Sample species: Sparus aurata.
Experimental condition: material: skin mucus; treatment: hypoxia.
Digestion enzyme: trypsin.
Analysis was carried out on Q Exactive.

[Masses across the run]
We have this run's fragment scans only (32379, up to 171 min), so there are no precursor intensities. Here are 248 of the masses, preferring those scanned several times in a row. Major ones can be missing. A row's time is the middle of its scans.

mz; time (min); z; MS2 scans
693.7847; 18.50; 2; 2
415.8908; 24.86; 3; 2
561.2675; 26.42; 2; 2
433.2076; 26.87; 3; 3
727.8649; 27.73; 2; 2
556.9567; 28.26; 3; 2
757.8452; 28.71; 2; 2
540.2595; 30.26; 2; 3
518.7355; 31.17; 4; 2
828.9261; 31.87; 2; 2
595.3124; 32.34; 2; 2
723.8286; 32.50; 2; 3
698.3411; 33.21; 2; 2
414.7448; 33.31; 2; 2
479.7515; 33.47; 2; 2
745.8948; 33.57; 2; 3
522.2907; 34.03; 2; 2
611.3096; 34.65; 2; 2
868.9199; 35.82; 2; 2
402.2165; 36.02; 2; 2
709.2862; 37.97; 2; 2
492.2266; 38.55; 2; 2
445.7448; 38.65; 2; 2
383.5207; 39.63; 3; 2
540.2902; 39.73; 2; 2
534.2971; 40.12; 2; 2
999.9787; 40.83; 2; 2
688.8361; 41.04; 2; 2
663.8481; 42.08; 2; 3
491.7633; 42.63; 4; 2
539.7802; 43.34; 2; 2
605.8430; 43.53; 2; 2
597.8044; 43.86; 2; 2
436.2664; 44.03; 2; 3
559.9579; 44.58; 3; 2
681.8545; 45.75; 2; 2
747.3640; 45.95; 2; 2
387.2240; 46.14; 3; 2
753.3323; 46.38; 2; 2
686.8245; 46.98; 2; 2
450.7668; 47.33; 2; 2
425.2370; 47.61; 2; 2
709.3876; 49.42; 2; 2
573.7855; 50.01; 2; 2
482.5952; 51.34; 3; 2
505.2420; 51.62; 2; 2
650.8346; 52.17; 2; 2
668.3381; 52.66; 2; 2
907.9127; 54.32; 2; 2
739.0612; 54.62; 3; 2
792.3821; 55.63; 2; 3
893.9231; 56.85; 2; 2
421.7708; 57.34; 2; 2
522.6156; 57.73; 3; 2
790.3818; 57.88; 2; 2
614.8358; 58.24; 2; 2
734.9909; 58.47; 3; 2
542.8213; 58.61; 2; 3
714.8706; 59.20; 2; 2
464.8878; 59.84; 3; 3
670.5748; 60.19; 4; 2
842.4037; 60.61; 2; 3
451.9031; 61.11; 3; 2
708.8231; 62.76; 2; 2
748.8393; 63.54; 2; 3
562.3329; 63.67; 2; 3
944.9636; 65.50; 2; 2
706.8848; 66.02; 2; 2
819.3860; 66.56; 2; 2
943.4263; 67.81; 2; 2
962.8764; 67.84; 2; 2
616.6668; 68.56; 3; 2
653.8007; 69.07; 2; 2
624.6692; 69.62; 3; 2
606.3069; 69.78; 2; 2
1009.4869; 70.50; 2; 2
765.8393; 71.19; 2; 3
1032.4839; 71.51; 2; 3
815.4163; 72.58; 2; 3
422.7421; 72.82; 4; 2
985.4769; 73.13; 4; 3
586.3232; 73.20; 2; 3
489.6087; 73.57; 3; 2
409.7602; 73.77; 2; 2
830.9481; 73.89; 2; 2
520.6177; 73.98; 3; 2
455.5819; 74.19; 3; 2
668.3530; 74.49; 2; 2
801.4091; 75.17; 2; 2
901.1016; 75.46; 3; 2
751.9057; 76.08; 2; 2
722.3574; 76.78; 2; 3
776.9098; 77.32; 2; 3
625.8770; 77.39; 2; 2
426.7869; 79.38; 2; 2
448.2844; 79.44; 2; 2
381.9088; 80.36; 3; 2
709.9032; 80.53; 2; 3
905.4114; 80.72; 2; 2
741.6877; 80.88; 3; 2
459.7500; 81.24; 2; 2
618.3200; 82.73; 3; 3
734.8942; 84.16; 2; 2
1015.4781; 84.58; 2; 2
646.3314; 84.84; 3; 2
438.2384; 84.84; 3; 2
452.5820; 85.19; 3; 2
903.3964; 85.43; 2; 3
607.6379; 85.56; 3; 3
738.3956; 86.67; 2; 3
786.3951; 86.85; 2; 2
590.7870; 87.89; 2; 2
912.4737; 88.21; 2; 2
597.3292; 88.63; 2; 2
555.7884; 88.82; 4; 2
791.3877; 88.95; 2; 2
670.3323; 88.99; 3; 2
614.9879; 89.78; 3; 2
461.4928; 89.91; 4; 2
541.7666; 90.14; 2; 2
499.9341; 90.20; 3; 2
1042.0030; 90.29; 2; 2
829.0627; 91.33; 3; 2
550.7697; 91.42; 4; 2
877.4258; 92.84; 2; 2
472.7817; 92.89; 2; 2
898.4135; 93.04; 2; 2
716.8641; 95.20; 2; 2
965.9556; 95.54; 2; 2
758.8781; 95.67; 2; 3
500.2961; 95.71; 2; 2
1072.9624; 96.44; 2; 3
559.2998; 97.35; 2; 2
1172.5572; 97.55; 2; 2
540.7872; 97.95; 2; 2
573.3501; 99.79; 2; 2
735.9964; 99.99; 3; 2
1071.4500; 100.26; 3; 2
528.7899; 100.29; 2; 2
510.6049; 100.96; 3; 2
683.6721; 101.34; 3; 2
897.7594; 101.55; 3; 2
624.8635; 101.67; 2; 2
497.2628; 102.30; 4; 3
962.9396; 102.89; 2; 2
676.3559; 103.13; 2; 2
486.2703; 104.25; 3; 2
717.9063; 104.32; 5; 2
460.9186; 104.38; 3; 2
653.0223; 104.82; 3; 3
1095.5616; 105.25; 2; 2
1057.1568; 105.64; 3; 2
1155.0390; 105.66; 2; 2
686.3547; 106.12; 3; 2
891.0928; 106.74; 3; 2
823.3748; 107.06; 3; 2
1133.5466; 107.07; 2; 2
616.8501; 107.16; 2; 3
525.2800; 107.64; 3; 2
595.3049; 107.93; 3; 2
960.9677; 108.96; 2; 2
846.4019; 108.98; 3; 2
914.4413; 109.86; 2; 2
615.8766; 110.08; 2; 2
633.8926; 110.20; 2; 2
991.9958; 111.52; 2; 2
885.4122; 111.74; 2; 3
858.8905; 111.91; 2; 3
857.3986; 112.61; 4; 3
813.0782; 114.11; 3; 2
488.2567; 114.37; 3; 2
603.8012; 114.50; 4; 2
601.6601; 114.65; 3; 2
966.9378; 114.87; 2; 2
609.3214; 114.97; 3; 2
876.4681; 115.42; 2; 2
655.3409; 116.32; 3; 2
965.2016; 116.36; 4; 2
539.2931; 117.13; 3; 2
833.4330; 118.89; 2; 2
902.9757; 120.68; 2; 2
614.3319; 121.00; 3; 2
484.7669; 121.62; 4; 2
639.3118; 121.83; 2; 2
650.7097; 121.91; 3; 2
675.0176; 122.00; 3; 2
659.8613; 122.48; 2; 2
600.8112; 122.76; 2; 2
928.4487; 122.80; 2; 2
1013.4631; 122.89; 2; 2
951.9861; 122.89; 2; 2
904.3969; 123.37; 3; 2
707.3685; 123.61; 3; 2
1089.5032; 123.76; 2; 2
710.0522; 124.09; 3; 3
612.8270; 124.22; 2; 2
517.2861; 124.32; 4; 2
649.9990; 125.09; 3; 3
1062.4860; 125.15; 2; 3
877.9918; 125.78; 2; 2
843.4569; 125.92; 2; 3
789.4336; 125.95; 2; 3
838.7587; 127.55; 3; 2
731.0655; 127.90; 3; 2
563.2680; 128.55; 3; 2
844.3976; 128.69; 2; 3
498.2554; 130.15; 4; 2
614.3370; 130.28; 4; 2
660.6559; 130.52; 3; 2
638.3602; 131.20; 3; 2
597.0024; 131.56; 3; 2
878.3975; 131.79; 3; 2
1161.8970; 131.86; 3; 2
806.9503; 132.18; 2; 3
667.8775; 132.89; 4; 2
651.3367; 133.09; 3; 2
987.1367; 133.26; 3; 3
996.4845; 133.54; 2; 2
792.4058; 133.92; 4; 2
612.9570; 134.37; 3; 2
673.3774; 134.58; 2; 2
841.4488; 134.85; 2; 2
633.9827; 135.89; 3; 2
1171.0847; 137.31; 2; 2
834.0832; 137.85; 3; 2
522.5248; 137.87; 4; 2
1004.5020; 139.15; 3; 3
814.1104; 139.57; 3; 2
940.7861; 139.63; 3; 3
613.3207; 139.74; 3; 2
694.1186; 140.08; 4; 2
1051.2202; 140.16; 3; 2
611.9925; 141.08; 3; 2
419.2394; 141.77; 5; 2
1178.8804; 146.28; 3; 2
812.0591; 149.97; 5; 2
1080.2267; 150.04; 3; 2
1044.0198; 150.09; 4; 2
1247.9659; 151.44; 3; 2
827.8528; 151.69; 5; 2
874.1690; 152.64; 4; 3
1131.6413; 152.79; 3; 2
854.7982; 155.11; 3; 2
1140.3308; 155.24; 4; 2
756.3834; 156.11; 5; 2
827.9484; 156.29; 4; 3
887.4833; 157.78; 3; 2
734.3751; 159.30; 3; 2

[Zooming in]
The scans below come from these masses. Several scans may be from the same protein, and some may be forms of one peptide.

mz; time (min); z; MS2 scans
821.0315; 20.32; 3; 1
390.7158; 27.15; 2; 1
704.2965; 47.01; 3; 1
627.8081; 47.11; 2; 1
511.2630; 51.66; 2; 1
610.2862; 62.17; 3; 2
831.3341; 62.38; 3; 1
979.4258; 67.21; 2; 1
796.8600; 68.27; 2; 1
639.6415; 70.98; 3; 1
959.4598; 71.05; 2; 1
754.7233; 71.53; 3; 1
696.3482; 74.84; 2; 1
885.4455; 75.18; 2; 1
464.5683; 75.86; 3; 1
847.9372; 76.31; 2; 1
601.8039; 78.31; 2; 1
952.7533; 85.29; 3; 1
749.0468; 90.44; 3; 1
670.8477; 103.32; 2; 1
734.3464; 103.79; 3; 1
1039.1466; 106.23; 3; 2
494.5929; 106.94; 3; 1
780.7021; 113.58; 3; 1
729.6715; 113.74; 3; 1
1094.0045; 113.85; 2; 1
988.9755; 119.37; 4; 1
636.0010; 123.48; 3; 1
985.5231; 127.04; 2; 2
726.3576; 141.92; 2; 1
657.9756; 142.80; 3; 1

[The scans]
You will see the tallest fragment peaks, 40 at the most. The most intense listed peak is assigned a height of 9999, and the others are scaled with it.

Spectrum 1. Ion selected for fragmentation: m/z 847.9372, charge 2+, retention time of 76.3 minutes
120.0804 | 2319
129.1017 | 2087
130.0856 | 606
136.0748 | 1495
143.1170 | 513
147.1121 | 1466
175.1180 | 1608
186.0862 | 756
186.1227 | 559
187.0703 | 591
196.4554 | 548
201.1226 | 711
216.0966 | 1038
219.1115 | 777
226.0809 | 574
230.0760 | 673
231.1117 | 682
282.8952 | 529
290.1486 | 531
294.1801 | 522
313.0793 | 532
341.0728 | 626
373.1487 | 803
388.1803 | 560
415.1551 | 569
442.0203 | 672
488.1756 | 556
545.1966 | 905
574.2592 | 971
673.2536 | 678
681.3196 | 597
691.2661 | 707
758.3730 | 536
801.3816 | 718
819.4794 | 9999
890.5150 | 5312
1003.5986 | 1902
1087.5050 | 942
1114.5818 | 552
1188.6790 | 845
Assigned peaks: y1 +R = 175.1180, y7 = 819.4794, y8 +A = 890.5150, y9 +I = 1003.5986, y11 +GQ = 1188.6790, b6 = 691.2661, b3-H2O = 373.1487, b4-H2O = 488.1756, b5-H2O = 545.1966, b6-H2O = 673.2536, GQ internal = 186.0862, ND internal = 230.0760, NDGQ internal = 415.1551, Imm-F = 120.0804
Sequence: EFNDGQIAPPSHLIR with an M+1 precursor (highly likely)

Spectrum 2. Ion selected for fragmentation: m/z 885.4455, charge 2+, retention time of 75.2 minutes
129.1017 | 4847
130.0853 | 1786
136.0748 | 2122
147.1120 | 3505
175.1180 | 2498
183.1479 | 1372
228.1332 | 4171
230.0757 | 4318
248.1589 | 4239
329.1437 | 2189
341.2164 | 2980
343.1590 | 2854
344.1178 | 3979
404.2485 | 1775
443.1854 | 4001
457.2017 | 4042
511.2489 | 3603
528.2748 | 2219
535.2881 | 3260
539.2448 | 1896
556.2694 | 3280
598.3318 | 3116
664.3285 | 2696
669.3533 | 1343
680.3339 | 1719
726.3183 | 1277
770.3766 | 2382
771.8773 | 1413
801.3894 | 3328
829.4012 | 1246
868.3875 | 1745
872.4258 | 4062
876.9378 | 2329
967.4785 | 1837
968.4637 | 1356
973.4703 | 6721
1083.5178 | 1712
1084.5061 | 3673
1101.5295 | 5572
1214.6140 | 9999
Assigned peaks: y1 +K = 147.1120, y2 +T = 248.1589, y4 +GV = 404.2485, y5 +M = 535.2881, y6 +E = 664.3285, y7 +H = 801.3894, y8 +A = 872.4258, y9 +T = 973.4703, y10 +Q = 1101.5295, y11 +L = 1214.6140, y14++ +DNV = 771.8773, b2 +IN = 228.1332, b3 +D = 343.1590, b4 +N = 457.2017, b5 +V = 556.2694, b6 +L = 669.3533, y1-H2O = 129.1017, y1-NH3 = 130.0853, y10-H2O = 1083.5178, y10-NH3 = 1084.5061, b5-NH3 = 539.2448, a5 = 528.2748, ND internal = 230.0757, DNV internal = 329.1437, VLQ internal = 341.2164, NDN internal = 344.1178, NDNV internal = 443.1854
Sequence: INDNVLQTAHEMGVTK (almost certain)

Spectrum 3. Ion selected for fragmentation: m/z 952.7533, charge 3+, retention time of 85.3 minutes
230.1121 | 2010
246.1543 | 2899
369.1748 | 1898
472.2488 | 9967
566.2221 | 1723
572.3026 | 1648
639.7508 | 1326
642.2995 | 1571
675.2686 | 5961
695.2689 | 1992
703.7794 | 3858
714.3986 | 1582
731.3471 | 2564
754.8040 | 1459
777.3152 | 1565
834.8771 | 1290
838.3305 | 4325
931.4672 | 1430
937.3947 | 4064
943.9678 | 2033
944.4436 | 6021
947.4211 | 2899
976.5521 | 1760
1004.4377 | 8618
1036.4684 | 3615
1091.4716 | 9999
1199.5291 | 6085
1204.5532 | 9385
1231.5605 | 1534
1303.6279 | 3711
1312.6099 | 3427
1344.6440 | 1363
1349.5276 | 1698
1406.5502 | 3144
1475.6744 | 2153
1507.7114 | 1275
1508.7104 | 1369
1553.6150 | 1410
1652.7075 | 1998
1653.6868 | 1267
Assigned peaks: y2 +AR = 246.1543, y4 +PE = 472.2488, y6 +C(+57.02)V = 731.3471, y8 +SE = 947.4211, y10 +SG = 1091.4716, y11 +L = 1204.5532, y12 +V = 1303.6279, y14 +GF = 1507.7114, b5 = 642.2995, b10++ = 639.7508, b11 +A = 1349.5276, b11++ = 675.2686, b12 +G = 1406.5502, b12++ = 703.7794, b13 +F = 1553.6150, b13++ = 777.3152, b12-NH3++ = 695.2689, y14 M+1 = 1508.7104
Sequence: RPC(+57.02)VETC(+57.02)TC(+57.02)NAGFVLSGSEC(+57.02)VPEAR (almost certain)

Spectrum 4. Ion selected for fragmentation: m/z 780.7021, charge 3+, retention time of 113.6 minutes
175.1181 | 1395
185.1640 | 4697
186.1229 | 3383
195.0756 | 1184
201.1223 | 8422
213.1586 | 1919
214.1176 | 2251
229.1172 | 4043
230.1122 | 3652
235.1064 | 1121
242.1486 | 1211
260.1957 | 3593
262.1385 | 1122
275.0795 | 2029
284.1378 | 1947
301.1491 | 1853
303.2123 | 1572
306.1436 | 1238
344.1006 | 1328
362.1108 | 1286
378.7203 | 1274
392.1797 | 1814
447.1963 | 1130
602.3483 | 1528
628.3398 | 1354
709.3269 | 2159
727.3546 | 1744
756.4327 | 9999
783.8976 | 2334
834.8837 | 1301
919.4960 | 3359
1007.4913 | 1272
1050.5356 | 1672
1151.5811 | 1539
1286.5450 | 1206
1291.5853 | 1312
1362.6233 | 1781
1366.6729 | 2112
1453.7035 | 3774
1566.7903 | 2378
Assigned peaks: y2 +IK = 260.1957, y6 = 602.3483, y11 = 1291.5853, y12 +A = 1362.6233, b2 +VL = 213.1586, a2 = 185.1640
Sequence: VLC(+57.02)NSVAAYAFNC(+57.02)HMAGVDIK (highly likely)

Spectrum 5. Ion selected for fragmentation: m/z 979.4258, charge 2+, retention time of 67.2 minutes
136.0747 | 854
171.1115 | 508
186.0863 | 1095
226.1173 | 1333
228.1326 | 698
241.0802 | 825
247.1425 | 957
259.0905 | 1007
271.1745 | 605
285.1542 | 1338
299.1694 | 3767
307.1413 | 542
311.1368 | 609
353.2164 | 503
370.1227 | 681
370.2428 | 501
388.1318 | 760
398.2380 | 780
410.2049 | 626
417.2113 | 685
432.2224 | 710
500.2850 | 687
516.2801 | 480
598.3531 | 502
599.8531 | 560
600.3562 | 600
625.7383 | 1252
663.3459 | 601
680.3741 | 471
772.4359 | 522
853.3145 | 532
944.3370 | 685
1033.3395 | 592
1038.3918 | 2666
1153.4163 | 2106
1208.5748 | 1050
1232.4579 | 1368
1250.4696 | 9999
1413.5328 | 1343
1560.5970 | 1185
Assigned peaks: y2 +C(+57.02)K = 307.1413, y6 = 853.3145, y8 +GQ = 1038.3918, y9 +N(+0.98) = 1153.4163, y10 +P = 1250.4696, y10++ = 625.7383, y11 +Y = 1413.5328, y12 +F = 1560.5970, b2 +IG = 171.1115, b3 +Q = 299.1694, b4 +V = 398.2380, y10-H2O = 1232.4579, a3 = 271.1745, a4 = 370.2428, GQ internal = 186.0863, QV internal = 228.1326, EE-H2O internal = 241.0802, VF internal = 247.1425, EE internal = 259.0905, GQV internal = 285.1542, FY internal = 311.1368, VFY internal = 410.2049, GQVF internal = 432.2224, Imm-Y = 136.0747
Sequence: IGQVFYPN(+0.98)GQC(+57.02)QEEC(+57.02)K (almost certain)

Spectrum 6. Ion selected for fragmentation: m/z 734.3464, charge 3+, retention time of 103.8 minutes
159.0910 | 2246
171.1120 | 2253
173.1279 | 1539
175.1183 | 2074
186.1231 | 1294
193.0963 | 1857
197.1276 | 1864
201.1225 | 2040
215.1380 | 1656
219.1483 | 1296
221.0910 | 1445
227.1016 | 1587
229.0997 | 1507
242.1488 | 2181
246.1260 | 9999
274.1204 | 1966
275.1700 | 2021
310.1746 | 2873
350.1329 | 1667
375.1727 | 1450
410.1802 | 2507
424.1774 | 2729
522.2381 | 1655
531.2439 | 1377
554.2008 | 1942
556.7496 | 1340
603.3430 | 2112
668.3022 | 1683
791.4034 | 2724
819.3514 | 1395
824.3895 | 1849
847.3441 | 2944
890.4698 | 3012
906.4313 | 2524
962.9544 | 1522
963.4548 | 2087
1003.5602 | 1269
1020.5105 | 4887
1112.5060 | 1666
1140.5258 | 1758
Assigned peaks: y3 +GAK = 275.1700, y7 = 603.3430, y9 +GM = 791.4034, y10 +D = 906.4313, y12 +SF = 1140.5258, b5 = 554.2008, b8 +VGH = 847.3441, b8++ = 424.1774, b10++ +LT = 531.2439, y2-NH3 = 201.1225, b10-H2O++ = 522.2381, a8 = 819.3514, GAI internal = 242.1488, SFD internal = 350.1329
Sequence: C(+39.99)SVSHVGHLTSFDGMSGAIGAK (less likely)

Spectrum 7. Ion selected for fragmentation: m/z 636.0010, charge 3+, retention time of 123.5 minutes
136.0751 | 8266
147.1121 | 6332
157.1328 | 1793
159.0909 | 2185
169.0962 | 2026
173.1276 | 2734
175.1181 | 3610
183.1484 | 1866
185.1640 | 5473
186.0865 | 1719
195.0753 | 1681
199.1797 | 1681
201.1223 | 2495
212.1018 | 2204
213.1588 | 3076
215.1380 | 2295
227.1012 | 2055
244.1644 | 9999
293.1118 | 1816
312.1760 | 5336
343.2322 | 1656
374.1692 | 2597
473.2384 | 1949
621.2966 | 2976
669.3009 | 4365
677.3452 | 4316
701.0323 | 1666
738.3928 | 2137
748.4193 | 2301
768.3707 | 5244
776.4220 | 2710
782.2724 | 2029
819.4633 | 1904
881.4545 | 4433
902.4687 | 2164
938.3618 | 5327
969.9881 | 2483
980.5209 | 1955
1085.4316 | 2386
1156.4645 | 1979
Assigned peaks: y1 +R = 175.1181, y2 +H = 312.1760, y5 +QND = 669.3009, y6 +V = 768.3707, y7 +L = 881.4545, y8 +V = 980.5209, y11++ +PFE = 677.3452, b2 +NP = 212.1018, b2-NH3 = 195.0753, PFE internal = 374.1692, VPFE internal = 473.2384
Sequence: NPELVPFEVLVQNDHR (almost certain)

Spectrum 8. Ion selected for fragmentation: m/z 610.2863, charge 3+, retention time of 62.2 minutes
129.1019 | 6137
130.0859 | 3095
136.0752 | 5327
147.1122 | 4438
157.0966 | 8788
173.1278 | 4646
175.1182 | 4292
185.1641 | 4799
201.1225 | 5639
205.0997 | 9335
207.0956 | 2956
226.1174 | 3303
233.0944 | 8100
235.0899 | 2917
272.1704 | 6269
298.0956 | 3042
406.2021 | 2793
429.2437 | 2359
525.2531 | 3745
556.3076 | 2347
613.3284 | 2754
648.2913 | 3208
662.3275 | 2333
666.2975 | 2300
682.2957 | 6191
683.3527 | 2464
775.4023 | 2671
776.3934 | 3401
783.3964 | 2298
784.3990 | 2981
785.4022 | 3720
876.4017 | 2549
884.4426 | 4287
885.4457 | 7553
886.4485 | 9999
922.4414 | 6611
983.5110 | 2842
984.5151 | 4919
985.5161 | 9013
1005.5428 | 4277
Assigned peaks: y1 +K = 147.1122, y5 = 662.3275, y7 +PY = 922.4414, b2 +C(+57.02)H = 298.0956, b6 = 682.2957, y1-H2O = 129.1019, y1-NH3 = 130.0859, Imm-Y = 136.0752
Sequence: C(+57.02)HGVIDPQPYLQNC(+57.02)K (highly likely)

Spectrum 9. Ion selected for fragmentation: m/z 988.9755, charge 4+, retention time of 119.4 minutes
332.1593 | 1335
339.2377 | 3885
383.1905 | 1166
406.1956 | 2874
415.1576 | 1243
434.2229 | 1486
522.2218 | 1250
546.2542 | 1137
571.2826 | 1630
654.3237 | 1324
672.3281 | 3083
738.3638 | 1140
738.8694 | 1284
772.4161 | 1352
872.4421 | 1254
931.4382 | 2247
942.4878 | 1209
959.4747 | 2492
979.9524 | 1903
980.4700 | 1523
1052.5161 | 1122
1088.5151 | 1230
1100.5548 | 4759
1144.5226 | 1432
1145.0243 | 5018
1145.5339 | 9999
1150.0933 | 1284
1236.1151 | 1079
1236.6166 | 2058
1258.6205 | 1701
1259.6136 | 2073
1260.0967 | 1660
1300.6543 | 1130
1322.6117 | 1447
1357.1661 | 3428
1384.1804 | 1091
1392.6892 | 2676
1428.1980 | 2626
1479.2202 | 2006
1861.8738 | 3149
Assigned peaks: y4 = 434.2229, y5 +H = 571.2826, y6 +T = 672.3281, y8 +TV = 872.4421, y9 +S = 959.4747, y10 +E = 1088.5151, y11 +G = 1145.5339, y12 +I = 1258.6205, y17 = 1861.8738, y17++ = 931.4382, y20++ +PLK = 1100.5548, y21++ +V = 1150.0933, y23++ +GD = 1236.1151, y26++ +GGQ = 1357.1661, y27++ +A = 1392.6892, y28++ +A = 1428.1980, b3 +IEY = 406.1956, y6-H2O = 654.3237, y27-NH3++ = 1384.1804, b5-H2O = 546.2542, PLK internal = 339.2377, y23++ M+1 = 1236.6166, y12 M+1 = 1259.6136
Sequence: IEYASAFSQTAAGGQGDVPLKPEEFTIGESTVTHTEGK (highly likely)

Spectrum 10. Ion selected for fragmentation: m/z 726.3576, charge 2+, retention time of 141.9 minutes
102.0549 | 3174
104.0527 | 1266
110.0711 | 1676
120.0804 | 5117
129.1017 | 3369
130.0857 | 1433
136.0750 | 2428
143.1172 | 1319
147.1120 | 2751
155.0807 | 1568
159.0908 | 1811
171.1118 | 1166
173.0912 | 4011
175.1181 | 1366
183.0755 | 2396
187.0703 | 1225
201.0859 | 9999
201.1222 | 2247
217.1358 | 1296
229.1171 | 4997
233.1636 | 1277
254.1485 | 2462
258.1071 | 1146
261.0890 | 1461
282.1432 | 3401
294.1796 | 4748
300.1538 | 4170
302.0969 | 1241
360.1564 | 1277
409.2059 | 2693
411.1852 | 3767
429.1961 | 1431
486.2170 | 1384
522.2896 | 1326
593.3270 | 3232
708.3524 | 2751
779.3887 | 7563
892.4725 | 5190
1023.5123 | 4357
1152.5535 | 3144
Assigned peaks: y1 +K = 147.1120, y2 +F = 294.1796, y3 +D = 409.2059, y4 +L = 522.2896, y5 +A = 593.3270, y6 +D = 708.3524, y7 +A = 779.3887, y8 +I = 892.4725, y9 +M = 1023.5123, y10 +E = 1152.5535, b2 +EA = 201.0859, b3 +V = 300.1538, b4 +E = 429.1961, y1-H2O = 129.1017, y1-NH3 = 130.0857, b2-H2O = 183.0755, b3-H2O = 282.1432, b4-H2O = 411.1852, a1 = 102.0549, a2 = 173.0912, AV-CO internal = 143.1172, AV internal = 171.1118, AD internal = 187.0703, VE-CO internal = 201.1222, VE internal = 229.1171, ADA internal = 258.1071, EM internal = 261.0890, VEM internal = 360.1564, Imm-M = 104.0527, Imm-F = 120.0804
Sequence: EAVEMIADALDFK (almost certain)

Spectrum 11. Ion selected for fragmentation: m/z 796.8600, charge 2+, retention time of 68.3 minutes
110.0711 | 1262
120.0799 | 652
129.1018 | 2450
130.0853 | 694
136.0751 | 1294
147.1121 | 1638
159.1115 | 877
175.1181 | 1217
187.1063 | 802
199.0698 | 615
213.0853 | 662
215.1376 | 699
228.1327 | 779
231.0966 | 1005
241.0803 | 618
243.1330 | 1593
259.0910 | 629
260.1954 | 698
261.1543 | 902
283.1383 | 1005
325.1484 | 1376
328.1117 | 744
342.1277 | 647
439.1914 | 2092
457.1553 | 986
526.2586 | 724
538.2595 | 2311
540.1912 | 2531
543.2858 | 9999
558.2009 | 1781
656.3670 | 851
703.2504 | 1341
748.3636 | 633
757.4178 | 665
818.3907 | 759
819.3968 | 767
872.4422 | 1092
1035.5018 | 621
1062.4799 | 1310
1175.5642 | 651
Assigned peaks: y1 +K = 147.1121, y2 +N = 261.1543, y5 +PGQ = 543.2858, y6 +I = 656.3670, y7 +T = 757.4178, y8 +D = 872.4422, y9 +Y = 1035.5018, b2 +(-17.03)-QS = 199.0698, b3 +E = 328.1117, b4 +E = 457.1553, b5 +T = 558.2009, y1-H2O = 129.1018, y1-NH3 = 130.0853, y5-NH3 = 526.2586, b5-H2O = 540.1912, b6-H2O = 703.2504, ET-H2O internal = 213.0853, TI internal = 215.1376, ET internal = 231.0966, EE-H2O internal = 241.0803, EE internal = 259.0910, PGQ internal = 283.1383, Imm-Y = 136.0751
Sequence: (-17.03)-QSEETYDTIPGQNK (almost certain)

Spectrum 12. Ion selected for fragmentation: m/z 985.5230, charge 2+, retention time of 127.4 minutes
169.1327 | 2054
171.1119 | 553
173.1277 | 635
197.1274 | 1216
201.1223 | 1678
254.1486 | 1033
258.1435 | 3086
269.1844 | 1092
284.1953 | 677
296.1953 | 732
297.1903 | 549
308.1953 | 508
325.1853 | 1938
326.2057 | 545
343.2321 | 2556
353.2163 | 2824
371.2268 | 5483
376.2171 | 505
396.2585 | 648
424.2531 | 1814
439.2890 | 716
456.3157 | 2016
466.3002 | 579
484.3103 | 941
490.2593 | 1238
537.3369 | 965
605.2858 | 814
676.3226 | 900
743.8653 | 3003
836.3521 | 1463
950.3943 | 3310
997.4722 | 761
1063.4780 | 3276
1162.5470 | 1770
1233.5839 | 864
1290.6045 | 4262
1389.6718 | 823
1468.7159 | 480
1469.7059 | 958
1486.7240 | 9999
Assigned peaks: y4 = 376.2171, y5 +N = 490.2593, y6 +D = 605.2858, y7 +A = 676.3226, y8 +C(+57.02) = 836.3521, y9 +N = 950.3943, y10 +I = 1063.4780, y11 +V = 1162.5470, y12 +A = 1233.5839, y13 +G = 1290.6045, y14 +V = 1389.6718, y15 +P = 1486.7240, y15++ = 743.8653, b2 +IS = 201.1223, b4 +LG = 371.2268, b5 +L = 484.3103, y3-NH3 = 258.1435, y15-H2O = 1468.7159, y15-NH3 = 1469.7059, b3-H2O = 296.1953, b4-H2O = 353.2163, b5-H2O = 466.3002, a2 = 173.1277, a4 = 343.2321, a5 = 456.3157, PV-CO internal = 169.1327, LG internal = 171.1119, PV internal = 197.1274, PVG internal = 254.1486, LGL internal = 284.1953, PVGA internal = 325.1853, PVGAV internal = 424.2531, PVGAVI internal = 537.3369
Sequence: ISLGLPVGAVINC(+57.02)ADNTGAK (almost certain)

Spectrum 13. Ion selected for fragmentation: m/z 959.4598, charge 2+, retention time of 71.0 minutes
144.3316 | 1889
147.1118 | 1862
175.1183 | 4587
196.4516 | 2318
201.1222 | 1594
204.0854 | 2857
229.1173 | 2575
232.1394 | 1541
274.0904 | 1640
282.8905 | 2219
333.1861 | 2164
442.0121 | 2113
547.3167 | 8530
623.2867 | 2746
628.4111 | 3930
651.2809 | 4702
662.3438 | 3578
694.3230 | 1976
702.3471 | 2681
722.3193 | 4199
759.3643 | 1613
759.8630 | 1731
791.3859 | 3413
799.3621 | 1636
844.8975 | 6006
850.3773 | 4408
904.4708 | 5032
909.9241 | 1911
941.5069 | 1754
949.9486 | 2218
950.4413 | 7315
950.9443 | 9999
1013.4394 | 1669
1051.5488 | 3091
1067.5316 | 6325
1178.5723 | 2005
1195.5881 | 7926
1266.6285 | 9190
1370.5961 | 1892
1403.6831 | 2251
Assigned peaks: y1 +R = 175.1183, y2 +G = 232.1394, y3 +T = 333.1861, y5 +TI = 547.3167, y6 +D = 662.3438, y7 +E = 791.3859, y8 +L = 904.4708, y9 +Y = 1067.5316, y10 +Q = 1195.5881, y11 +A = 1266.6285, y12 +H = 1403.6831, y12++ = 702.3471, y13++ +N = 759.3643, y15++ +GN = 844.8975, b2 +VE = 229.1173, b6 = 651.2809, b7 +A = 722.3193, b8 +Q = 850.3773, b9 +Y = 1013.4394, b12 +LED = 1370.5961, y10-NH3 = 1178.5723, a2 = 201.1222, a6 = 623.2867, a7 = 694.3230, p-H2O++ = 949.9486, p-NH3++ = 950.4413, y13++ M+1 = 759.8630, p-NH3++ M+1 = 950.9443
Sequence: VEGNNHAQYLEDTITGR with an M+1 precursor (almost certain)

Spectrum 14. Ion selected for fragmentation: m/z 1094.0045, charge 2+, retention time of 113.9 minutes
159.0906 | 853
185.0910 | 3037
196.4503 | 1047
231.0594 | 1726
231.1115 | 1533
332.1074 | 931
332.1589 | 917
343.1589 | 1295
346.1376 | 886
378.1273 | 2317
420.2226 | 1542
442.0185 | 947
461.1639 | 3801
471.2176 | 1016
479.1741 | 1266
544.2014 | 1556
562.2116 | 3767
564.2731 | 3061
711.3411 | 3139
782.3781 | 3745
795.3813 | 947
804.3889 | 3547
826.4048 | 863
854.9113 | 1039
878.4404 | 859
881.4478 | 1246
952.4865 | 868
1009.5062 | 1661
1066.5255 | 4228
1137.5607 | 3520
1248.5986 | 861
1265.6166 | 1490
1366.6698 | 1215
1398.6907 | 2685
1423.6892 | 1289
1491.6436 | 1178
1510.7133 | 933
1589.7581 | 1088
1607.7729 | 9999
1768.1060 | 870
Assigned peaks: y3 +SWK = 420.2226, y5 +GS = 564.2731, y6 +F = 711.3411, y7 +A = 782.3781, y8 +V = 881.4478, y9 +A = 952.4865, y10 +G = 1009.5062, y11 +G = 1066.5255, y12 +A = 1137.5607, y13 +Q = 1265.6166, y14 +T = 1366.6698, y15 +G = 1423.6892, y16 +S = 1510.7133, y17 +P = 1607.7729, y17++ = 804.3889, y18++ +T = 854.9113, b2 +DD = 231.0594, b3 +F = 378.1273, b4 +T = 479.1741, y13-NH3 = 1248.5986, y17-H2O = 1589.7581, y17-H2O++ = 795.3813, b4-H2O = 461.1639, b5-H2O = 562.2116, PS internal = 185.0910, TPSG internal = 343.1589, PSGTQ internal = 471.2176, Imm-W = 159.0906
Sequence: DDFTTPSGTQAGGAVAFGSSWK (almost certain)

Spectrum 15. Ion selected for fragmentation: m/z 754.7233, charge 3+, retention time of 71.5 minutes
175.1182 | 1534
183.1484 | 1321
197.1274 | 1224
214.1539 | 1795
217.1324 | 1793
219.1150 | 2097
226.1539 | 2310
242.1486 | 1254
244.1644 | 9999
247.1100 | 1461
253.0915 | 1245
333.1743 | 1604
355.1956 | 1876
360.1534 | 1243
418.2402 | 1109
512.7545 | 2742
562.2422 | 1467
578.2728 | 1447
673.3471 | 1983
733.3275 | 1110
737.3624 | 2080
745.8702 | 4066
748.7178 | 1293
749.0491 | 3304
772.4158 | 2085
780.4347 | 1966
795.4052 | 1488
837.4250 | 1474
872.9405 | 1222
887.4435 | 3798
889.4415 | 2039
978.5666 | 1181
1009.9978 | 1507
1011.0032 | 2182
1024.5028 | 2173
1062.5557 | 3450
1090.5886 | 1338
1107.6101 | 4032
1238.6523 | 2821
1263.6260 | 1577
Assigned peaks: y2 +PK = 244.1644, y6 = 673.3471, y7 +V = 772.4158, y8 +D = 887.4435, y9 +H = 1024.5028, y9++ = 512.7545, y10++ +M = 578.2728, y18++ = 1011.0032, b2 +QL = 242.1486, b7 = 780.4347, b9 +VV = 978.5666, b10 +E = 1107.6101, b11 +M = 1238.6523, b13++ +HD = 745.8702, b14++ +V = 795.4052, b18++ = 1009.9978, y2-H2O = 226.1539, y3-H2O = 355.1956, b10-NH3 = 1090.5886, b13-NH3++ = 737.3624, b16-NH3++ = 872.9405, a2 = 214.1539, p-H2O+++ = 748.7178, p-NH3+++ = 749.0491, HD internal = 253.0915
Sequence: QLVARPDVVEMHDVTAQEPK (highly likely)

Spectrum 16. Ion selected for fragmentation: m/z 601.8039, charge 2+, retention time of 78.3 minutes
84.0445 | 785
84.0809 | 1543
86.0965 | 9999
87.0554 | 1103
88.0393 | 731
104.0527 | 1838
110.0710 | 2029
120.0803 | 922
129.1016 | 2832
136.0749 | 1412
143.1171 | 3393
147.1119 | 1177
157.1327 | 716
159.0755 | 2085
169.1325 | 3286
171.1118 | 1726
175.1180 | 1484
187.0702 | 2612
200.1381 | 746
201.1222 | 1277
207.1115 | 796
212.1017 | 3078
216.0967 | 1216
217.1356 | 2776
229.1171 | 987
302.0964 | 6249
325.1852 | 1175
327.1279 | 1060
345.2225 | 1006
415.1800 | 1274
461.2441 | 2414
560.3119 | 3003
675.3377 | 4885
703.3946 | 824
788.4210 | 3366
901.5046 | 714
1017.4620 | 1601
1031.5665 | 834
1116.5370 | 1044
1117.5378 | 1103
Assigned peaks: y1 +R = 175.1180, y4 +GQT = 461.2441, y5 +V = 560.3119, y6 +D = 675.3377, y7 +L = 788.4210, y8 +L = 901.5046, b2 +DA = 187.0702, b3 +D = 302.0964, b4 +L = 415.1800, a1 = 88.0393, a2 = 159.0755, DL-CO internal = 201.1222, DL internal = 229.1171, Imm-Q-NH3 = 84.0445, Imm-L/I = 86.0965
Sequence: DADLLDVGQTR (almost certain)

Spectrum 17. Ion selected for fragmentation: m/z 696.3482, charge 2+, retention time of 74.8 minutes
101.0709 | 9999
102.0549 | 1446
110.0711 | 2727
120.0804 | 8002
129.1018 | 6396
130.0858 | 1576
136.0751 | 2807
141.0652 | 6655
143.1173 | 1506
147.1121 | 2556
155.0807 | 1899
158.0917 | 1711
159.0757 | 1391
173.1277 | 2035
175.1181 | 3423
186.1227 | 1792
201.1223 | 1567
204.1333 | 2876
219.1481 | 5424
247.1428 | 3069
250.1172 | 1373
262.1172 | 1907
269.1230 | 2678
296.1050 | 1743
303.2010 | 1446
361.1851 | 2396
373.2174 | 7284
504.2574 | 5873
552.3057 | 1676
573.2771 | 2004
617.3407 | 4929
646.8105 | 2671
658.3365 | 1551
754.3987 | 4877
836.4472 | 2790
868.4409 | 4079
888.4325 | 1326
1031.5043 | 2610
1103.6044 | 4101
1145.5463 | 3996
Assigned peaks: y1 +R = 175.1181, y3 +PT = 373.2174, y4 +M = 504.2574, y5 +L = 617.3407, y6 +H = 754.3987, y7 +N = 868.4409, y8 +Y = 1031.5043, y9 +N = 1145.5463, y9++ = 573.2771, y10++ +F = 646.8105, b2 +VF = 247.1428, b3 +N = 361.1851, b7 = 888.4325, y1-NH3 = 158.0917, a2 = 219.1481, FN internal = 262.1172, Imm-H = 110.0711, Imm-F = 120.0804, Imm-Y = 136.0751
Sequence: VFNYNHLMPTR (almost certain)

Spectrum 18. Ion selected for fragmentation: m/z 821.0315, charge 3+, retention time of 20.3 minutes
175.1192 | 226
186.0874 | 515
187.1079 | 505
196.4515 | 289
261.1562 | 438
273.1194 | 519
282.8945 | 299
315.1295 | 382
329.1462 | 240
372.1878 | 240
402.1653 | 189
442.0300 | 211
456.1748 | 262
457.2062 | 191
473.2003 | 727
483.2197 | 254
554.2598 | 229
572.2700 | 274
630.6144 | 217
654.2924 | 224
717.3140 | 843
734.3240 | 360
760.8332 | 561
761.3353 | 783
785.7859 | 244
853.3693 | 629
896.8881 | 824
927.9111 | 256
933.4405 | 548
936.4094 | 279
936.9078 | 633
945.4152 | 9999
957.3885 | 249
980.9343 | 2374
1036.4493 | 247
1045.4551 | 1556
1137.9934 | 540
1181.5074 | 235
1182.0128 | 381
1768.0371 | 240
Assigned peaks: y1 +R = 175.1192, y7 = 933.4405, y13++ = 717.3140, y14++ +S = 760.8332, y16++ +GQ = 853.3693, y17++ +S = 896.8881, y18++ +P = 945.4152, y19++ +A = 980.9343, y20++ +E = 1045.4551, y22++ +GQ = 1137.9934, y23++ +S = 1181.5074, b2 +VS = 187.1079, b4 +GQ = 372.1878, b6 +EA = 572.2700, y18-H2O++ = 936.4094, y18-NH3++ = 936.9078, y20-H2O++ = 1036.4493, b5-H2O = 483.2197, b6-H2O = 554.2598, GQ internal = 186.0874, SGQ internal = 273.1194, GQE internal = 315.1295, QEA internal = 329.1462, SGQE internal = 402.1653, PSGQS internal = 457.2062, y14++ M+1 = 761.3353, y23++ M+1 = 1182.0128
Sequence: VSGQEAPSGQSPSGSGDQERESER (highly likely)

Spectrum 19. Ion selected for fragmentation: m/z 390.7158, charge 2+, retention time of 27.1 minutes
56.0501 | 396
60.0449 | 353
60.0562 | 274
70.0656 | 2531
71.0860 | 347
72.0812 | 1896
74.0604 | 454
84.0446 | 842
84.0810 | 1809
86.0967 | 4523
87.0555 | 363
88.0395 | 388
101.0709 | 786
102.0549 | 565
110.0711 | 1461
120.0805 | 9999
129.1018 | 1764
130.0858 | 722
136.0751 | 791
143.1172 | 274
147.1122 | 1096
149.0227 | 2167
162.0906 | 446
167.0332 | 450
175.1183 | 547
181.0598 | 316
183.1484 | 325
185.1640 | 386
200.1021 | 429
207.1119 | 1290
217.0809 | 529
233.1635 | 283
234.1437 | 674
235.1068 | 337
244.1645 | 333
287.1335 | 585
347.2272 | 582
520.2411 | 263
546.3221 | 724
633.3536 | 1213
Assigned peaks: y1 +K = 147.1122, y2 +S = 234.1437, y3 +L = 347.2272, y5 +AQ = 546.3221, y6 +S = 633.3536, b2 +FS = 235.1068, y1-H2O = 129.1018, y1-NH3 = 130.0858, a2 = 207.1119, AQ internal = 200.1021, SAQ internal = 287.1335, Imm-S = 60.0449, Imm-Q-NH3 = 84.0446, Imm-K-NH3 = 84.0810, Imm-L/I = 86.0967, Imm-Q = 101.0709, Imm-F = 120.0805
Sequence: FSAQLSK (almost certain)

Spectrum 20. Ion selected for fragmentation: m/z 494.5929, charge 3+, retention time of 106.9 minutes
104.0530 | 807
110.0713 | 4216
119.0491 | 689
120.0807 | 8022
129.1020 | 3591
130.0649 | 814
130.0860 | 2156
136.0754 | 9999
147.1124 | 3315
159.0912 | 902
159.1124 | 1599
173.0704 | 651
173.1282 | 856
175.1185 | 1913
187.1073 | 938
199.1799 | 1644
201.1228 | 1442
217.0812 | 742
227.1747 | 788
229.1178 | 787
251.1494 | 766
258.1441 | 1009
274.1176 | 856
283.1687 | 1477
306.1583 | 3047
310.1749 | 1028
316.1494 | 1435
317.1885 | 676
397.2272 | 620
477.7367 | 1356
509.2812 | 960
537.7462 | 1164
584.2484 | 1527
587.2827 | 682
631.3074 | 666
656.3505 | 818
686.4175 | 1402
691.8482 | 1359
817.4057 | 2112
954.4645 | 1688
Assigned peaks: y1 +K = 147.1124, y2 +Y = 310.1749, y5 +FSS = 631.3074, y7 +SV = 817.4057, y8 +H = 954.4645, y8++ = 477.7367, y12++ = 691.8482, b2 +VS = 187.1073, y1-H2O = 129.1020, y1-NH3 = 130.0860, a2 = 159.1124, IL-CO internal = 199.1799, DI-CO internal = 201.1228, IL internal = 227.1747, DI internal = 229.1178, LH internal = 251.1494, SDI internal = 316.1494, Imm-H = 110.0713, Imm-F = 120.0807, Imm-Y = 136.0754
Sequence: VSDILHSVFSSYK (almost certain)

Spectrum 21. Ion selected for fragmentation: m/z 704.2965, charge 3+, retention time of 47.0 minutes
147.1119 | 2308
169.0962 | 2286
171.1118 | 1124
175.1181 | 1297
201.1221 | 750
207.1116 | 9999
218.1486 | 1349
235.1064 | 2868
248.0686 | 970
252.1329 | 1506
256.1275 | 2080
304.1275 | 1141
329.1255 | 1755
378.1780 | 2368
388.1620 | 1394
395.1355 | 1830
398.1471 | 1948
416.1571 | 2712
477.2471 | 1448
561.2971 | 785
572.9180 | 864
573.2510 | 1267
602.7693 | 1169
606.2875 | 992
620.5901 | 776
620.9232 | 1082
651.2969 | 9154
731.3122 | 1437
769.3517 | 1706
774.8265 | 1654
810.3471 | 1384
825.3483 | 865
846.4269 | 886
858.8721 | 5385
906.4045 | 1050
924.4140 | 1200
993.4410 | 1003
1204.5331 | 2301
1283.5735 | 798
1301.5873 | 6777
Assigned peaks: y1 +K = 147.1119, y2 +A = 218.1486, y3 +C(+57.02) = 378.1780, y4 +V = 477.2471, y5 +E = 606.2875, y6 +Y = 769.3517, y7 +H = 906.4045, y8 +S = 993.4410, y10 +PN = 1204.5331, y10++ = 602.7693, y11 +P = 1301.5873, y11++ = 651.2969, y12++ +C(+57.02) = 731.3122, y13++ +S = 774.8265, y14++ +A = 810.3471, y15++ +P = 858.8721, y15+++ = 572.9180, b2 +SF = 235.1064, b3 +C(+57.02) = 395.1355, y2-NH3 = 201.1221, y11-H2O = 1283.5735, a2 = 207.1116, PA internal = 169.0962, SC(+57.02) internal = 248.0686, PAS internal = 256.1275, C(+57.02)PA internal = 329.1255, SHY internal = 388.1620, C(+57.02)PAS internal = 416.1571, y15+++ M+1 = 573.2510
Sequence: SFC(+57.02)PASC(+57.02)PPNSHYEVC(+57.02)AK (almost certain)

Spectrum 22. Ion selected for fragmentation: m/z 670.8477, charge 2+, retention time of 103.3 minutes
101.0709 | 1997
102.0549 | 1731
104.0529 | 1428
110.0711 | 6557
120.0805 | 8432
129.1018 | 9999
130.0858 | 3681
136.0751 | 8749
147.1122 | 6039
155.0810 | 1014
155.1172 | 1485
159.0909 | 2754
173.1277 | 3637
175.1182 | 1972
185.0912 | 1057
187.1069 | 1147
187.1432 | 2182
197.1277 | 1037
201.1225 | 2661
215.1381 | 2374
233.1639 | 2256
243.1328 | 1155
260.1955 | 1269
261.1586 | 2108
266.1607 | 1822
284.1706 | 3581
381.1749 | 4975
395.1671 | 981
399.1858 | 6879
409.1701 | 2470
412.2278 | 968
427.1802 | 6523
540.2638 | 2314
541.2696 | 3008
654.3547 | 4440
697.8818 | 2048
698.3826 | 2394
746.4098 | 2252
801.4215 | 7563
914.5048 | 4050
Assigned peaks: y1 +K = 147.1122, y2 +H = 284.1706, y3 +Q = 412.2278, y4 +E = 541.2696, y5 +I = 654.3547, y6 +F = 801.4215, y7 +L = 914.5048, b4 = 427.1802, b5 +L = 540.2638, y1-H2O = 129.1018, y1-NH3 = 130.0858, y2-H2O = 266.1607, b4-H2O = 409.1701, a4 = 399.1858, SI-CO internal = 173.1277, SI internal = 201.1225, IE-CO internal = 215.1381, LF-CO internal = 233.1639, IE internal = 243.1328, LF internal = 261.1586, EQH internal = 395.1671, Imm-Q = 101.0709, Imm-E = 102.0549, Imm-H = 110.0711, Imm-F = 120.0805
Sequence: (-17.03)-QDSILFIEQHK (almost certain)

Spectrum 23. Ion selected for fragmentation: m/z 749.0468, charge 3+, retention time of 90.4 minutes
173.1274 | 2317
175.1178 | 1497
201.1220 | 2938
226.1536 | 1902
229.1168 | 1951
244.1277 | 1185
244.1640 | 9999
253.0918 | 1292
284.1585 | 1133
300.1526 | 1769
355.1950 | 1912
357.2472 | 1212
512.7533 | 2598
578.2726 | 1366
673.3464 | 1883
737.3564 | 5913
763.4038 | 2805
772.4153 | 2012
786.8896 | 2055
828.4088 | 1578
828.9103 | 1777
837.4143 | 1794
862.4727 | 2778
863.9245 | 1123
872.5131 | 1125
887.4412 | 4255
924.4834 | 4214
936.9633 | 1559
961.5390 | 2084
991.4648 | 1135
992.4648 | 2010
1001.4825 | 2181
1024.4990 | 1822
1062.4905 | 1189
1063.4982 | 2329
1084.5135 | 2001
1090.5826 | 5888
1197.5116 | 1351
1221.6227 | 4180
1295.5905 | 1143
Compared with scan 15, the neutral mass is about 17.03 Da lighter. Recurring here: scan 15's y2, y6, y7, y8, y9, y9++ and y10++. Moved by the same mass, divided by the ion's charge: scan 15's b7 to 763.4038, b9 to 961.5390, b10 to 1090.5826, b11 to 1221.6227, b13++ to 737.3564.
Assigned peaks: y2 +PK = 244.1640, y6 = 673.3464, y7 +V = 772.4153, y8 +D = 887.4412, y9 +H = 1024.4990, y9++ = 512.7533, y10++ +M = 578.2726, b7 = 763.4038, b8 +V = 862.4727, b9 +V = 961.5390, b10 +E = 1090.5826, b11 +M = 1221.6227, b13++ +HD = 737.3564, b14++ +V = 786.8896, b15++ +T = 837.4143, b17++ +AQ = 936.9633, b18++ +E = 1001.4825, y2-H2O = 226.1536, y3-H2O = 355.1950, b15-H2O++ = 828.4088, b16-H2O++ = 863.9245, VT-CO internal = 173.1274, VT internal = 201.1220, VE internal = 229.1168, HD internal = 253.0918, b15-H2O++ M+1 = 828.9103
Sequence: (-17.03)-QLVARPDVVEMHDVTAQEPK (almost certain)

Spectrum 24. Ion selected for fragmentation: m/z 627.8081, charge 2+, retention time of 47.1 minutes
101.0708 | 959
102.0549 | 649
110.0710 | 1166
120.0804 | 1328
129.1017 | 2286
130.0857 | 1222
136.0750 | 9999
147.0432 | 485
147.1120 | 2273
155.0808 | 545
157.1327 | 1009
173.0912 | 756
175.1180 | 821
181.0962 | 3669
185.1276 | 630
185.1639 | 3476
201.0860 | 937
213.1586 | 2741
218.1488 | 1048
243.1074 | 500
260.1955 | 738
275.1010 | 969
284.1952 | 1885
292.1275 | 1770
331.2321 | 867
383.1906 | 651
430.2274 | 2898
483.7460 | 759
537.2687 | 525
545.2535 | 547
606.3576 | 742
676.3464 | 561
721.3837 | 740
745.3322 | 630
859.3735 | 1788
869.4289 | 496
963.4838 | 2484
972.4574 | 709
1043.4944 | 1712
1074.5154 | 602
Assigned peaks: y1 +K = 147.1120, y2 +L = 260.1955, y3 +A = 331.2321, y5 +FQ = 606.3576, y6 +D = 721.3837, y8 +NQ = 963.4838, b2 +YQ = 292.1275, y1-H2O = 129.1017, y1-NH3 = 130.0857, y9-NH3 = 1074.5154, y9-H2O++ = 537.2687, b2-NH3 = 275.1010, AL-CO internal = 157.1327, AL internal = 185.1276, QN internal = 243.1074, Imm-Q = 101.0708, Imm-F = 120.0804, Imm-Y = 136.0750
Sequence: YQNQDFQALK (almost certain)

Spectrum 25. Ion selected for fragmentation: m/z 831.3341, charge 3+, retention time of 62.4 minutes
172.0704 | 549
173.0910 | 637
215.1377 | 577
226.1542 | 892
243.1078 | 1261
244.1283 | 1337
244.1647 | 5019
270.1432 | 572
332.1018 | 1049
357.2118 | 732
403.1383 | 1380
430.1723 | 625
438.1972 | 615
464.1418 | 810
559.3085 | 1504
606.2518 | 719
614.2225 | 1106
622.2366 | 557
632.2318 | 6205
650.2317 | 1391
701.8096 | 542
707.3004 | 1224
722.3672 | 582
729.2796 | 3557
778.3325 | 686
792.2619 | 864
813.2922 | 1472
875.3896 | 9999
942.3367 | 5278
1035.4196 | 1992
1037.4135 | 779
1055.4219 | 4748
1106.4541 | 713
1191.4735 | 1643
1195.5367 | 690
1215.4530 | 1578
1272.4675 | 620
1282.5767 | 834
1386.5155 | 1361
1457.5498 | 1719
Assigned peaks: y2 +PK = 244.1647, y5 +C(+57.02)SD = 606.2518, y6 +T = 707.3004, y7 +A = 778.3325, y8 +P = 875.3896, y8++ = 438.1972, y9 +C(+57.02) = 1035.4196, y10 +A = 1106.4541, b6 = 650.2317, b7 +Y = 813.2922, b8 +E = 942.3367, b9 +L = 1055.4219, b10 +C(+57.02) = 1215.4530, b11 +G = 1272.4675, b12 +N = 1386.5155, b13 +A = 1457.5498, b13++ = 729.2796, y2-H2O = 226.1542, b9-H2O = 1037.4135, a6 = 622.2366, GN internal = 172.0704, AT internal = 173.0910, GNA internal = 243.1078, PAT internal = 270.1432, C(+57.02)GN internal = 332.1018, C(+57.02)GNA internal = 403.1383, HYE internal = 430.1723, TC(+57.02)SD internal = 464.1418, PATC(+57.02)SD internal = 632.2318
Sequence: C(+39.99)PANSHYELC(+57.02)GNAC(+57.02)PATC(+57.02)SDPK (more likely than not)

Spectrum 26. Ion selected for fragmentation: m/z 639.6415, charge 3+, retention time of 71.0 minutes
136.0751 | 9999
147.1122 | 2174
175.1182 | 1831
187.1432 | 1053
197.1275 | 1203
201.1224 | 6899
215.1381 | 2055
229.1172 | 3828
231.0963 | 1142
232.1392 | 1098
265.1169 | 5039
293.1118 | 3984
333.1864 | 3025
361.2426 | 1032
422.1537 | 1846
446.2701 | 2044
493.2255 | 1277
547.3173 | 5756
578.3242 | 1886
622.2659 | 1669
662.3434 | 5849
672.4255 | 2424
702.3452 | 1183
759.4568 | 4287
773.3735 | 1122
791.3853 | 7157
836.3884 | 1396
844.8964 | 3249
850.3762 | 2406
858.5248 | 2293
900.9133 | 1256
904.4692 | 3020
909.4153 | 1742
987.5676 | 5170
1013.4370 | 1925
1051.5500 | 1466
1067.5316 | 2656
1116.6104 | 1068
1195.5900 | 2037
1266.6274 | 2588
Assigned peaks: y1 +R = 175.1182, y2 +G = 232.1392, y3 +T = 333.1864, y4 +I = 446.2701, y5 +T = 547.3173, y6 +D = 662.3434, y7 +E = 791.3853, y8 +L = 904.4692, y9 +Y = 1067.5316, y10 +Q = 1195.5900, y11 +A = 1266.6274, y12++ +H = 702.3452, y15++ +GNN = 844.8964, y16++ +E = 909.4153, b2 +VE = 229.1172, b8 = 850.3762, b9 +Y = 1013.4370, y7-H2O = 773.3735, y15-NH3++ = 836.3884, y16-NH3++ = 900.9133, a2 = 201.1224, TI-CO internal = 187.1432, TI-H2O internal = 197.1275, TI internal = 215.1381, Imm-Y = 136.0751
Sequence: VEGNNHAQYLEDTITGR (almost certain)

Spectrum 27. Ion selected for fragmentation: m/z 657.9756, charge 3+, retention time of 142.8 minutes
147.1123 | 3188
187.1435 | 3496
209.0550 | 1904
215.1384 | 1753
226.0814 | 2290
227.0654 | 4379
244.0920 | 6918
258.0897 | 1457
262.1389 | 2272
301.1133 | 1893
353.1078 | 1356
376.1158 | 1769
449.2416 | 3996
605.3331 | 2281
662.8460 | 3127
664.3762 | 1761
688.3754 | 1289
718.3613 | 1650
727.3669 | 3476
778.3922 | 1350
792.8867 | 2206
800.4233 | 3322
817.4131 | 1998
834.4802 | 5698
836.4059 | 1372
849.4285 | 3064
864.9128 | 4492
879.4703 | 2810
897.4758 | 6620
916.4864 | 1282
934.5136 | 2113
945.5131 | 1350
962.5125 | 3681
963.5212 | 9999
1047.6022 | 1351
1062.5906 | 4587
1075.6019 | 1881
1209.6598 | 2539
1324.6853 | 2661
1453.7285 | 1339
Assigned peaks: y1 +K = 147.1123, y2 +D = 262.1389, y5 +RVF = 664.3762, y7 +GL = 834.4802, y8 +E = 963.5212, y9 +V = 1062.5906, y10 +F = 1209.6598, y10++ = 605.3331, y11 +D = 1324.6853, y11++ = 662.8460, y12 +E = 1453.7285, y12++ = 727.3669, y13++ +M = 792.8867, y14++ +S = 836.4059, y15++ +G = 864.9128, b2 +DQ = 244.0920, b3 +G = 301.1133, y8-H2O = 945.5131, y12-H2O++ = 718.3613, b2-H2O = 226.0814, b2-NH3 = 227.0654, MED internal = 376.1158
Sequence: DQGSMEDFVEGLRVFDK (almost certain)

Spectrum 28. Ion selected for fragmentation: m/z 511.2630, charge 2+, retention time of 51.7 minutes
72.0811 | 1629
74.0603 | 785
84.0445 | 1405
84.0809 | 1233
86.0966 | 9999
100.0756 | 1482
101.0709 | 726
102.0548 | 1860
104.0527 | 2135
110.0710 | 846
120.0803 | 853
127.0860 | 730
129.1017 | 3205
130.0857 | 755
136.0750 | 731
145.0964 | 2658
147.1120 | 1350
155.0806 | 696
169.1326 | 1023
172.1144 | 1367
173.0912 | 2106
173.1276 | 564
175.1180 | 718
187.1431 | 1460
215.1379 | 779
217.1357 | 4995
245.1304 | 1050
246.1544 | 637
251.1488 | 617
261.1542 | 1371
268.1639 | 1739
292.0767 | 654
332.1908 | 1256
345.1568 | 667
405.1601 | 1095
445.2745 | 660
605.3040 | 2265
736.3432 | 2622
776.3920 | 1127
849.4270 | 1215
Assigned peaks: y1 +K = 147.1120, y2 +N = 261.1542, y3 +A = 332.1908, y4 +L = 445.2745, y5 +C(+57.02) = 605.3040, y6 +M = 736.3432, y7 +L = 849.4270, b2 +AT = 173.0912, y1-H2O = 129.1017, y1-NH3 = 130.0857, b2-H2O = 155.0806, b3-H2O = 268.1639, a2 = 145.0964, TL-CO internal = 187.1431, TL internal = 215.1379, LM-CO internal = 217.1357, LM internal = 245.1304, MC(+57.02) internal = 292.0767, C(+57.02)LA internal = 345.1568, LMC(+57.02) internal = 405.1601, Imm-T = 74.0603, Imm-K-NH3 = 84.0809, Imm-L/I = 86.0966, Imm-M = 104.0527
Sequence: ATLMC(+57.02)LANK (almost certain)

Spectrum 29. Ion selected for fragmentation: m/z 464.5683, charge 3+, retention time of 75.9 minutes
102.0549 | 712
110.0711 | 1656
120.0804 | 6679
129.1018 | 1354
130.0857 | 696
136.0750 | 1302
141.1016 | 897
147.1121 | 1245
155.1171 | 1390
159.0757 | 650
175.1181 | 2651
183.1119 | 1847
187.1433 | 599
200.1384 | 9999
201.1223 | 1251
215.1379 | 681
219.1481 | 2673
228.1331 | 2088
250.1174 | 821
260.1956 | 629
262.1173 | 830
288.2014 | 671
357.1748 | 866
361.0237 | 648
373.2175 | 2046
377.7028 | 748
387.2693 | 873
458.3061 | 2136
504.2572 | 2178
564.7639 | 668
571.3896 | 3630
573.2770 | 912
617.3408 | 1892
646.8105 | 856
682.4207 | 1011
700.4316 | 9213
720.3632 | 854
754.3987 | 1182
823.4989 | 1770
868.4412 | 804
The same neutral mass as scan 17, in a different charge state. The peaks in common include scan 17's y1, y3, y4, y5, y6, y7, y9++ and y10++.
Assigned peaks: y1 +R = 175.1181, y3 +PT = 373.2175, y4 +M = 504.2572, y5 +L = 617.3408, y6 +H = 754.3987, y6++ = 377.7028, y7 +N = 868.4412, y9++ +NY = 573.2770, y10++ +F = 646.8105, y9-NH3++ = 564.7639, a2 = 219.1481, Imm-H = 110.0711, Imm-F = 120.0804, Imm-Y = 136.0750
Sequence: VFNYNHLMPTR (almost certain)

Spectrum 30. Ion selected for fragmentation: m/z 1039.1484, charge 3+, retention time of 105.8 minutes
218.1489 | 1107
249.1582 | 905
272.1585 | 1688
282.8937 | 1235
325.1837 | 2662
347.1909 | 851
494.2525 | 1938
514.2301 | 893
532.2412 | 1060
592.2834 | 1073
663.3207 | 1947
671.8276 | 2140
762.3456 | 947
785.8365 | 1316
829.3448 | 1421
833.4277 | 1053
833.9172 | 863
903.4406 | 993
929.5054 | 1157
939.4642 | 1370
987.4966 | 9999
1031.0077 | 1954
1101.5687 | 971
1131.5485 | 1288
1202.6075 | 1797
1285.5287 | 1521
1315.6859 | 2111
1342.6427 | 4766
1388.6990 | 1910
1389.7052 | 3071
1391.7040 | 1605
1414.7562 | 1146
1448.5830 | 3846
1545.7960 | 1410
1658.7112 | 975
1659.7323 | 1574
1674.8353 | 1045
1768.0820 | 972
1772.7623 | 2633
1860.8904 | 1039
Assigned peaks: none
Sequence: no reliable match

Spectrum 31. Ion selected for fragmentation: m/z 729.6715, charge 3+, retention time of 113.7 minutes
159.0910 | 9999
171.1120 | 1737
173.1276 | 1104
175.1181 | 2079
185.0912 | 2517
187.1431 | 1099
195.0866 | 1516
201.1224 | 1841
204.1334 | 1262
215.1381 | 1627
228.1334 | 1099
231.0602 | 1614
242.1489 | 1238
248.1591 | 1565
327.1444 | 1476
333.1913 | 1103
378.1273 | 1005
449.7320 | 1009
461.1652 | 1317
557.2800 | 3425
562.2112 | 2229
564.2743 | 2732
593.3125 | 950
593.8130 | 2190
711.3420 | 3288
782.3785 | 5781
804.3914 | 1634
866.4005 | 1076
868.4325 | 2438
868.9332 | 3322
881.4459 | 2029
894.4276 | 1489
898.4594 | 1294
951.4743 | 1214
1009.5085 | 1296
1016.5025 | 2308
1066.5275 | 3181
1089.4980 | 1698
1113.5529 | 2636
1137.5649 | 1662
The same neutral mass as scan 14, at another charge and at about the same time. The peaks in common include scan 14's y5, y6, y7, y8, y10, y11, y12 and y17++.
Assigned peaks: y2 +WK = 333.1913, y5 +GSS = 564.2743, y6 +F = 711.3420, y7 +A = 782.3785, y8 +V = 881.4459, y10 +GA = 1009.5085, y11 +G = 1066.5275, y12 +A = 1137.5649, y17++ = 804.3914, b2 +DD = 231.0602, b3 +F = 378.1273, b4-H2O = 461.1652, b5-H2O = 562.2112, AV internal = 171.1120, PS internal = 185.0912, GAV internal = 228.1334, AVA internal = 242.1489, Imm-W = 159.0910
Sequence: DDFTTPSGTQAGGAVAFGSSWK (almost certain)

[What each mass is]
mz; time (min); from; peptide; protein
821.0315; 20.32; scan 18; VSGQEAPSGQSPSGSGDQERESER; NAA10
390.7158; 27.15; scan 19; FSAQLSK; mydgf
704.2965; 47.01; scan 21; SFC(+57.02)PASC(+57.02)PPNSHYEVC(+57.02)AK; FCGBP
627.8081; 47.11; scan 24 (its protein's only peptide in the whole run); YQNQDFQALK; Calpain 1, (mu/I) large subunit b (A0A671V3P2) (rests on one peptide)
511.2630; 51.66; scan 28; ATLMC(+57.02)LANK; Ig-like domain-containing protein (A0A671TI55)
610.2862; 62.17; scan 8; C(+57.02)HGVIDPQPYLQNC(+57.02)K; FCGBP
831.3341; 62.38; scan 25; C(+39.99)PANSHYELC(+57.02)GNAC(+57.02)PATC(+57.02)SDPK (uncertain); FCGBP, if the peptide is right
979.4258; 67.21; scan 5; IGQVFYPN(+0.98)GQC(+57.02)QEEC(+57.02)K; FCGBP
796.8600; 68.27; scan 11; (-17.03)-QSEETYDTIPGQNK; IPO5
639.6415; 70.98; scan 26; VEGNNHAQYLEDTITGR; TP63
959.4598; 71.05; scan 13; VEGNNHAQYLEDTITGR with an M+1 precursor; TP63
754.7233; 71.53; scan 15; QLVARPDVVEMHDVTAQEPK; SF3B2
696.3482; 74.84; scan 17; VFNYNHLMPTR; RPL27
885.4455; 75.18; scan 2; INDNVLQTAHEMGVTK; GFUS
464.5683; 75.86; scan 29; VFNYNHLMPTR; RPL27
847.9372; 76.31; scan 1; EFNDGQIAPPSHLIR with an M+1 precursor; TP63
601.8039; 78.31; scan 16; DADLLDVGQTR; GFUS
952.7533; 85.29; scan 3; RPC(+57.02)VETC(+57.02)TC(+57.02)NAGFVLSGSEC(+57.02)VPEAR; FCGBP
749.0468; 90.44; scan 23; (-17.03)-QLVARPDVVEMHDVTAQEPK; SF3B2
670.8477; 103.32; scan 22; (-17.03)-QDSILFIEQHK; TRIP10
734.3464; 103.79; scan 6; C(+39.99)SVSHVGHLTSFDGMSGAIGAK (only a guess); FCGBP, if the peptide is right
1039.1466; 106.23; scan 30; unknown; -
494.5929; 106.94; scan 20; VSDILHSVFSSYK; IPO5
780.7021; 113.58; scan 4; VLC(+57.02)NSVAAYAFNC(+57.02)HMAGVDIK; FCGBP
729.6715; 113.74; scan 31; DDFTTPSGTQAGGAVAFGSSWK; FCGBP
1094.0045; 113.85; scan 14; DDFTTPSGTQAGGAVAFGSSWK; FCGBP
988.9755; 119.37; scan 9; IEYASAFSQTAAGGQGDVPLKPEEFTIGESTVTHTEGK; mydgf
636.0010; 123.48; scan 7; NPELVPFEVLVQNDHR; FCGBP
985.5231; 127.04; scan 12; ISLGLPVGAVINC(+57.02)ADNTGAK; RPL23
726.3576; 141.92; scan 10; EAVEMIADALDFK; GFUS
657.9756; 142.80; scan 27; DQGSMEDFVEGLRVFDK; EF-hand domain-containing protein (A0A671X1Q3)

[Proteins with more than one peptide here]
- Scans 1, 13 and 26: 2 peptides of Tumor protein 63 (p63) (TP63, A0A671UWB9). These scans cover residues 251-282 of its 670 residues.
- Scans 2, 10 and 16: 3 peptides of GDP-L-fucose synthase (GFUS, A0A671VRG1). These scans cover residues 98-108, 146-161 and 307-319 of its 374 residues.
- Scans 3, 4, 5, 7, 8, 14, 21 and 31: 7 peptides of Fc gamma binding protein (FCGBP, A0A671TVG4). These scans cover residues 575-596, 645-659, 731-755, 853-868, 1144-1159, 1439-1459 and 2656-2673 of its 2948 residues. Scans 6 and 25 may belong here too.
- Scans 9 and 19: 2 peptides of Myeloid-derived growth factor (mydgf, A0A671YPI4). These scans cover residues 113-157 of its 169 residues.
- Scans 11 and 20: 2 peptides of Karyopherin (importin) beta 3 (IPO5, A0A671UIE3). These scans cover residues 29-42 and 844-856 of its 1099 residues.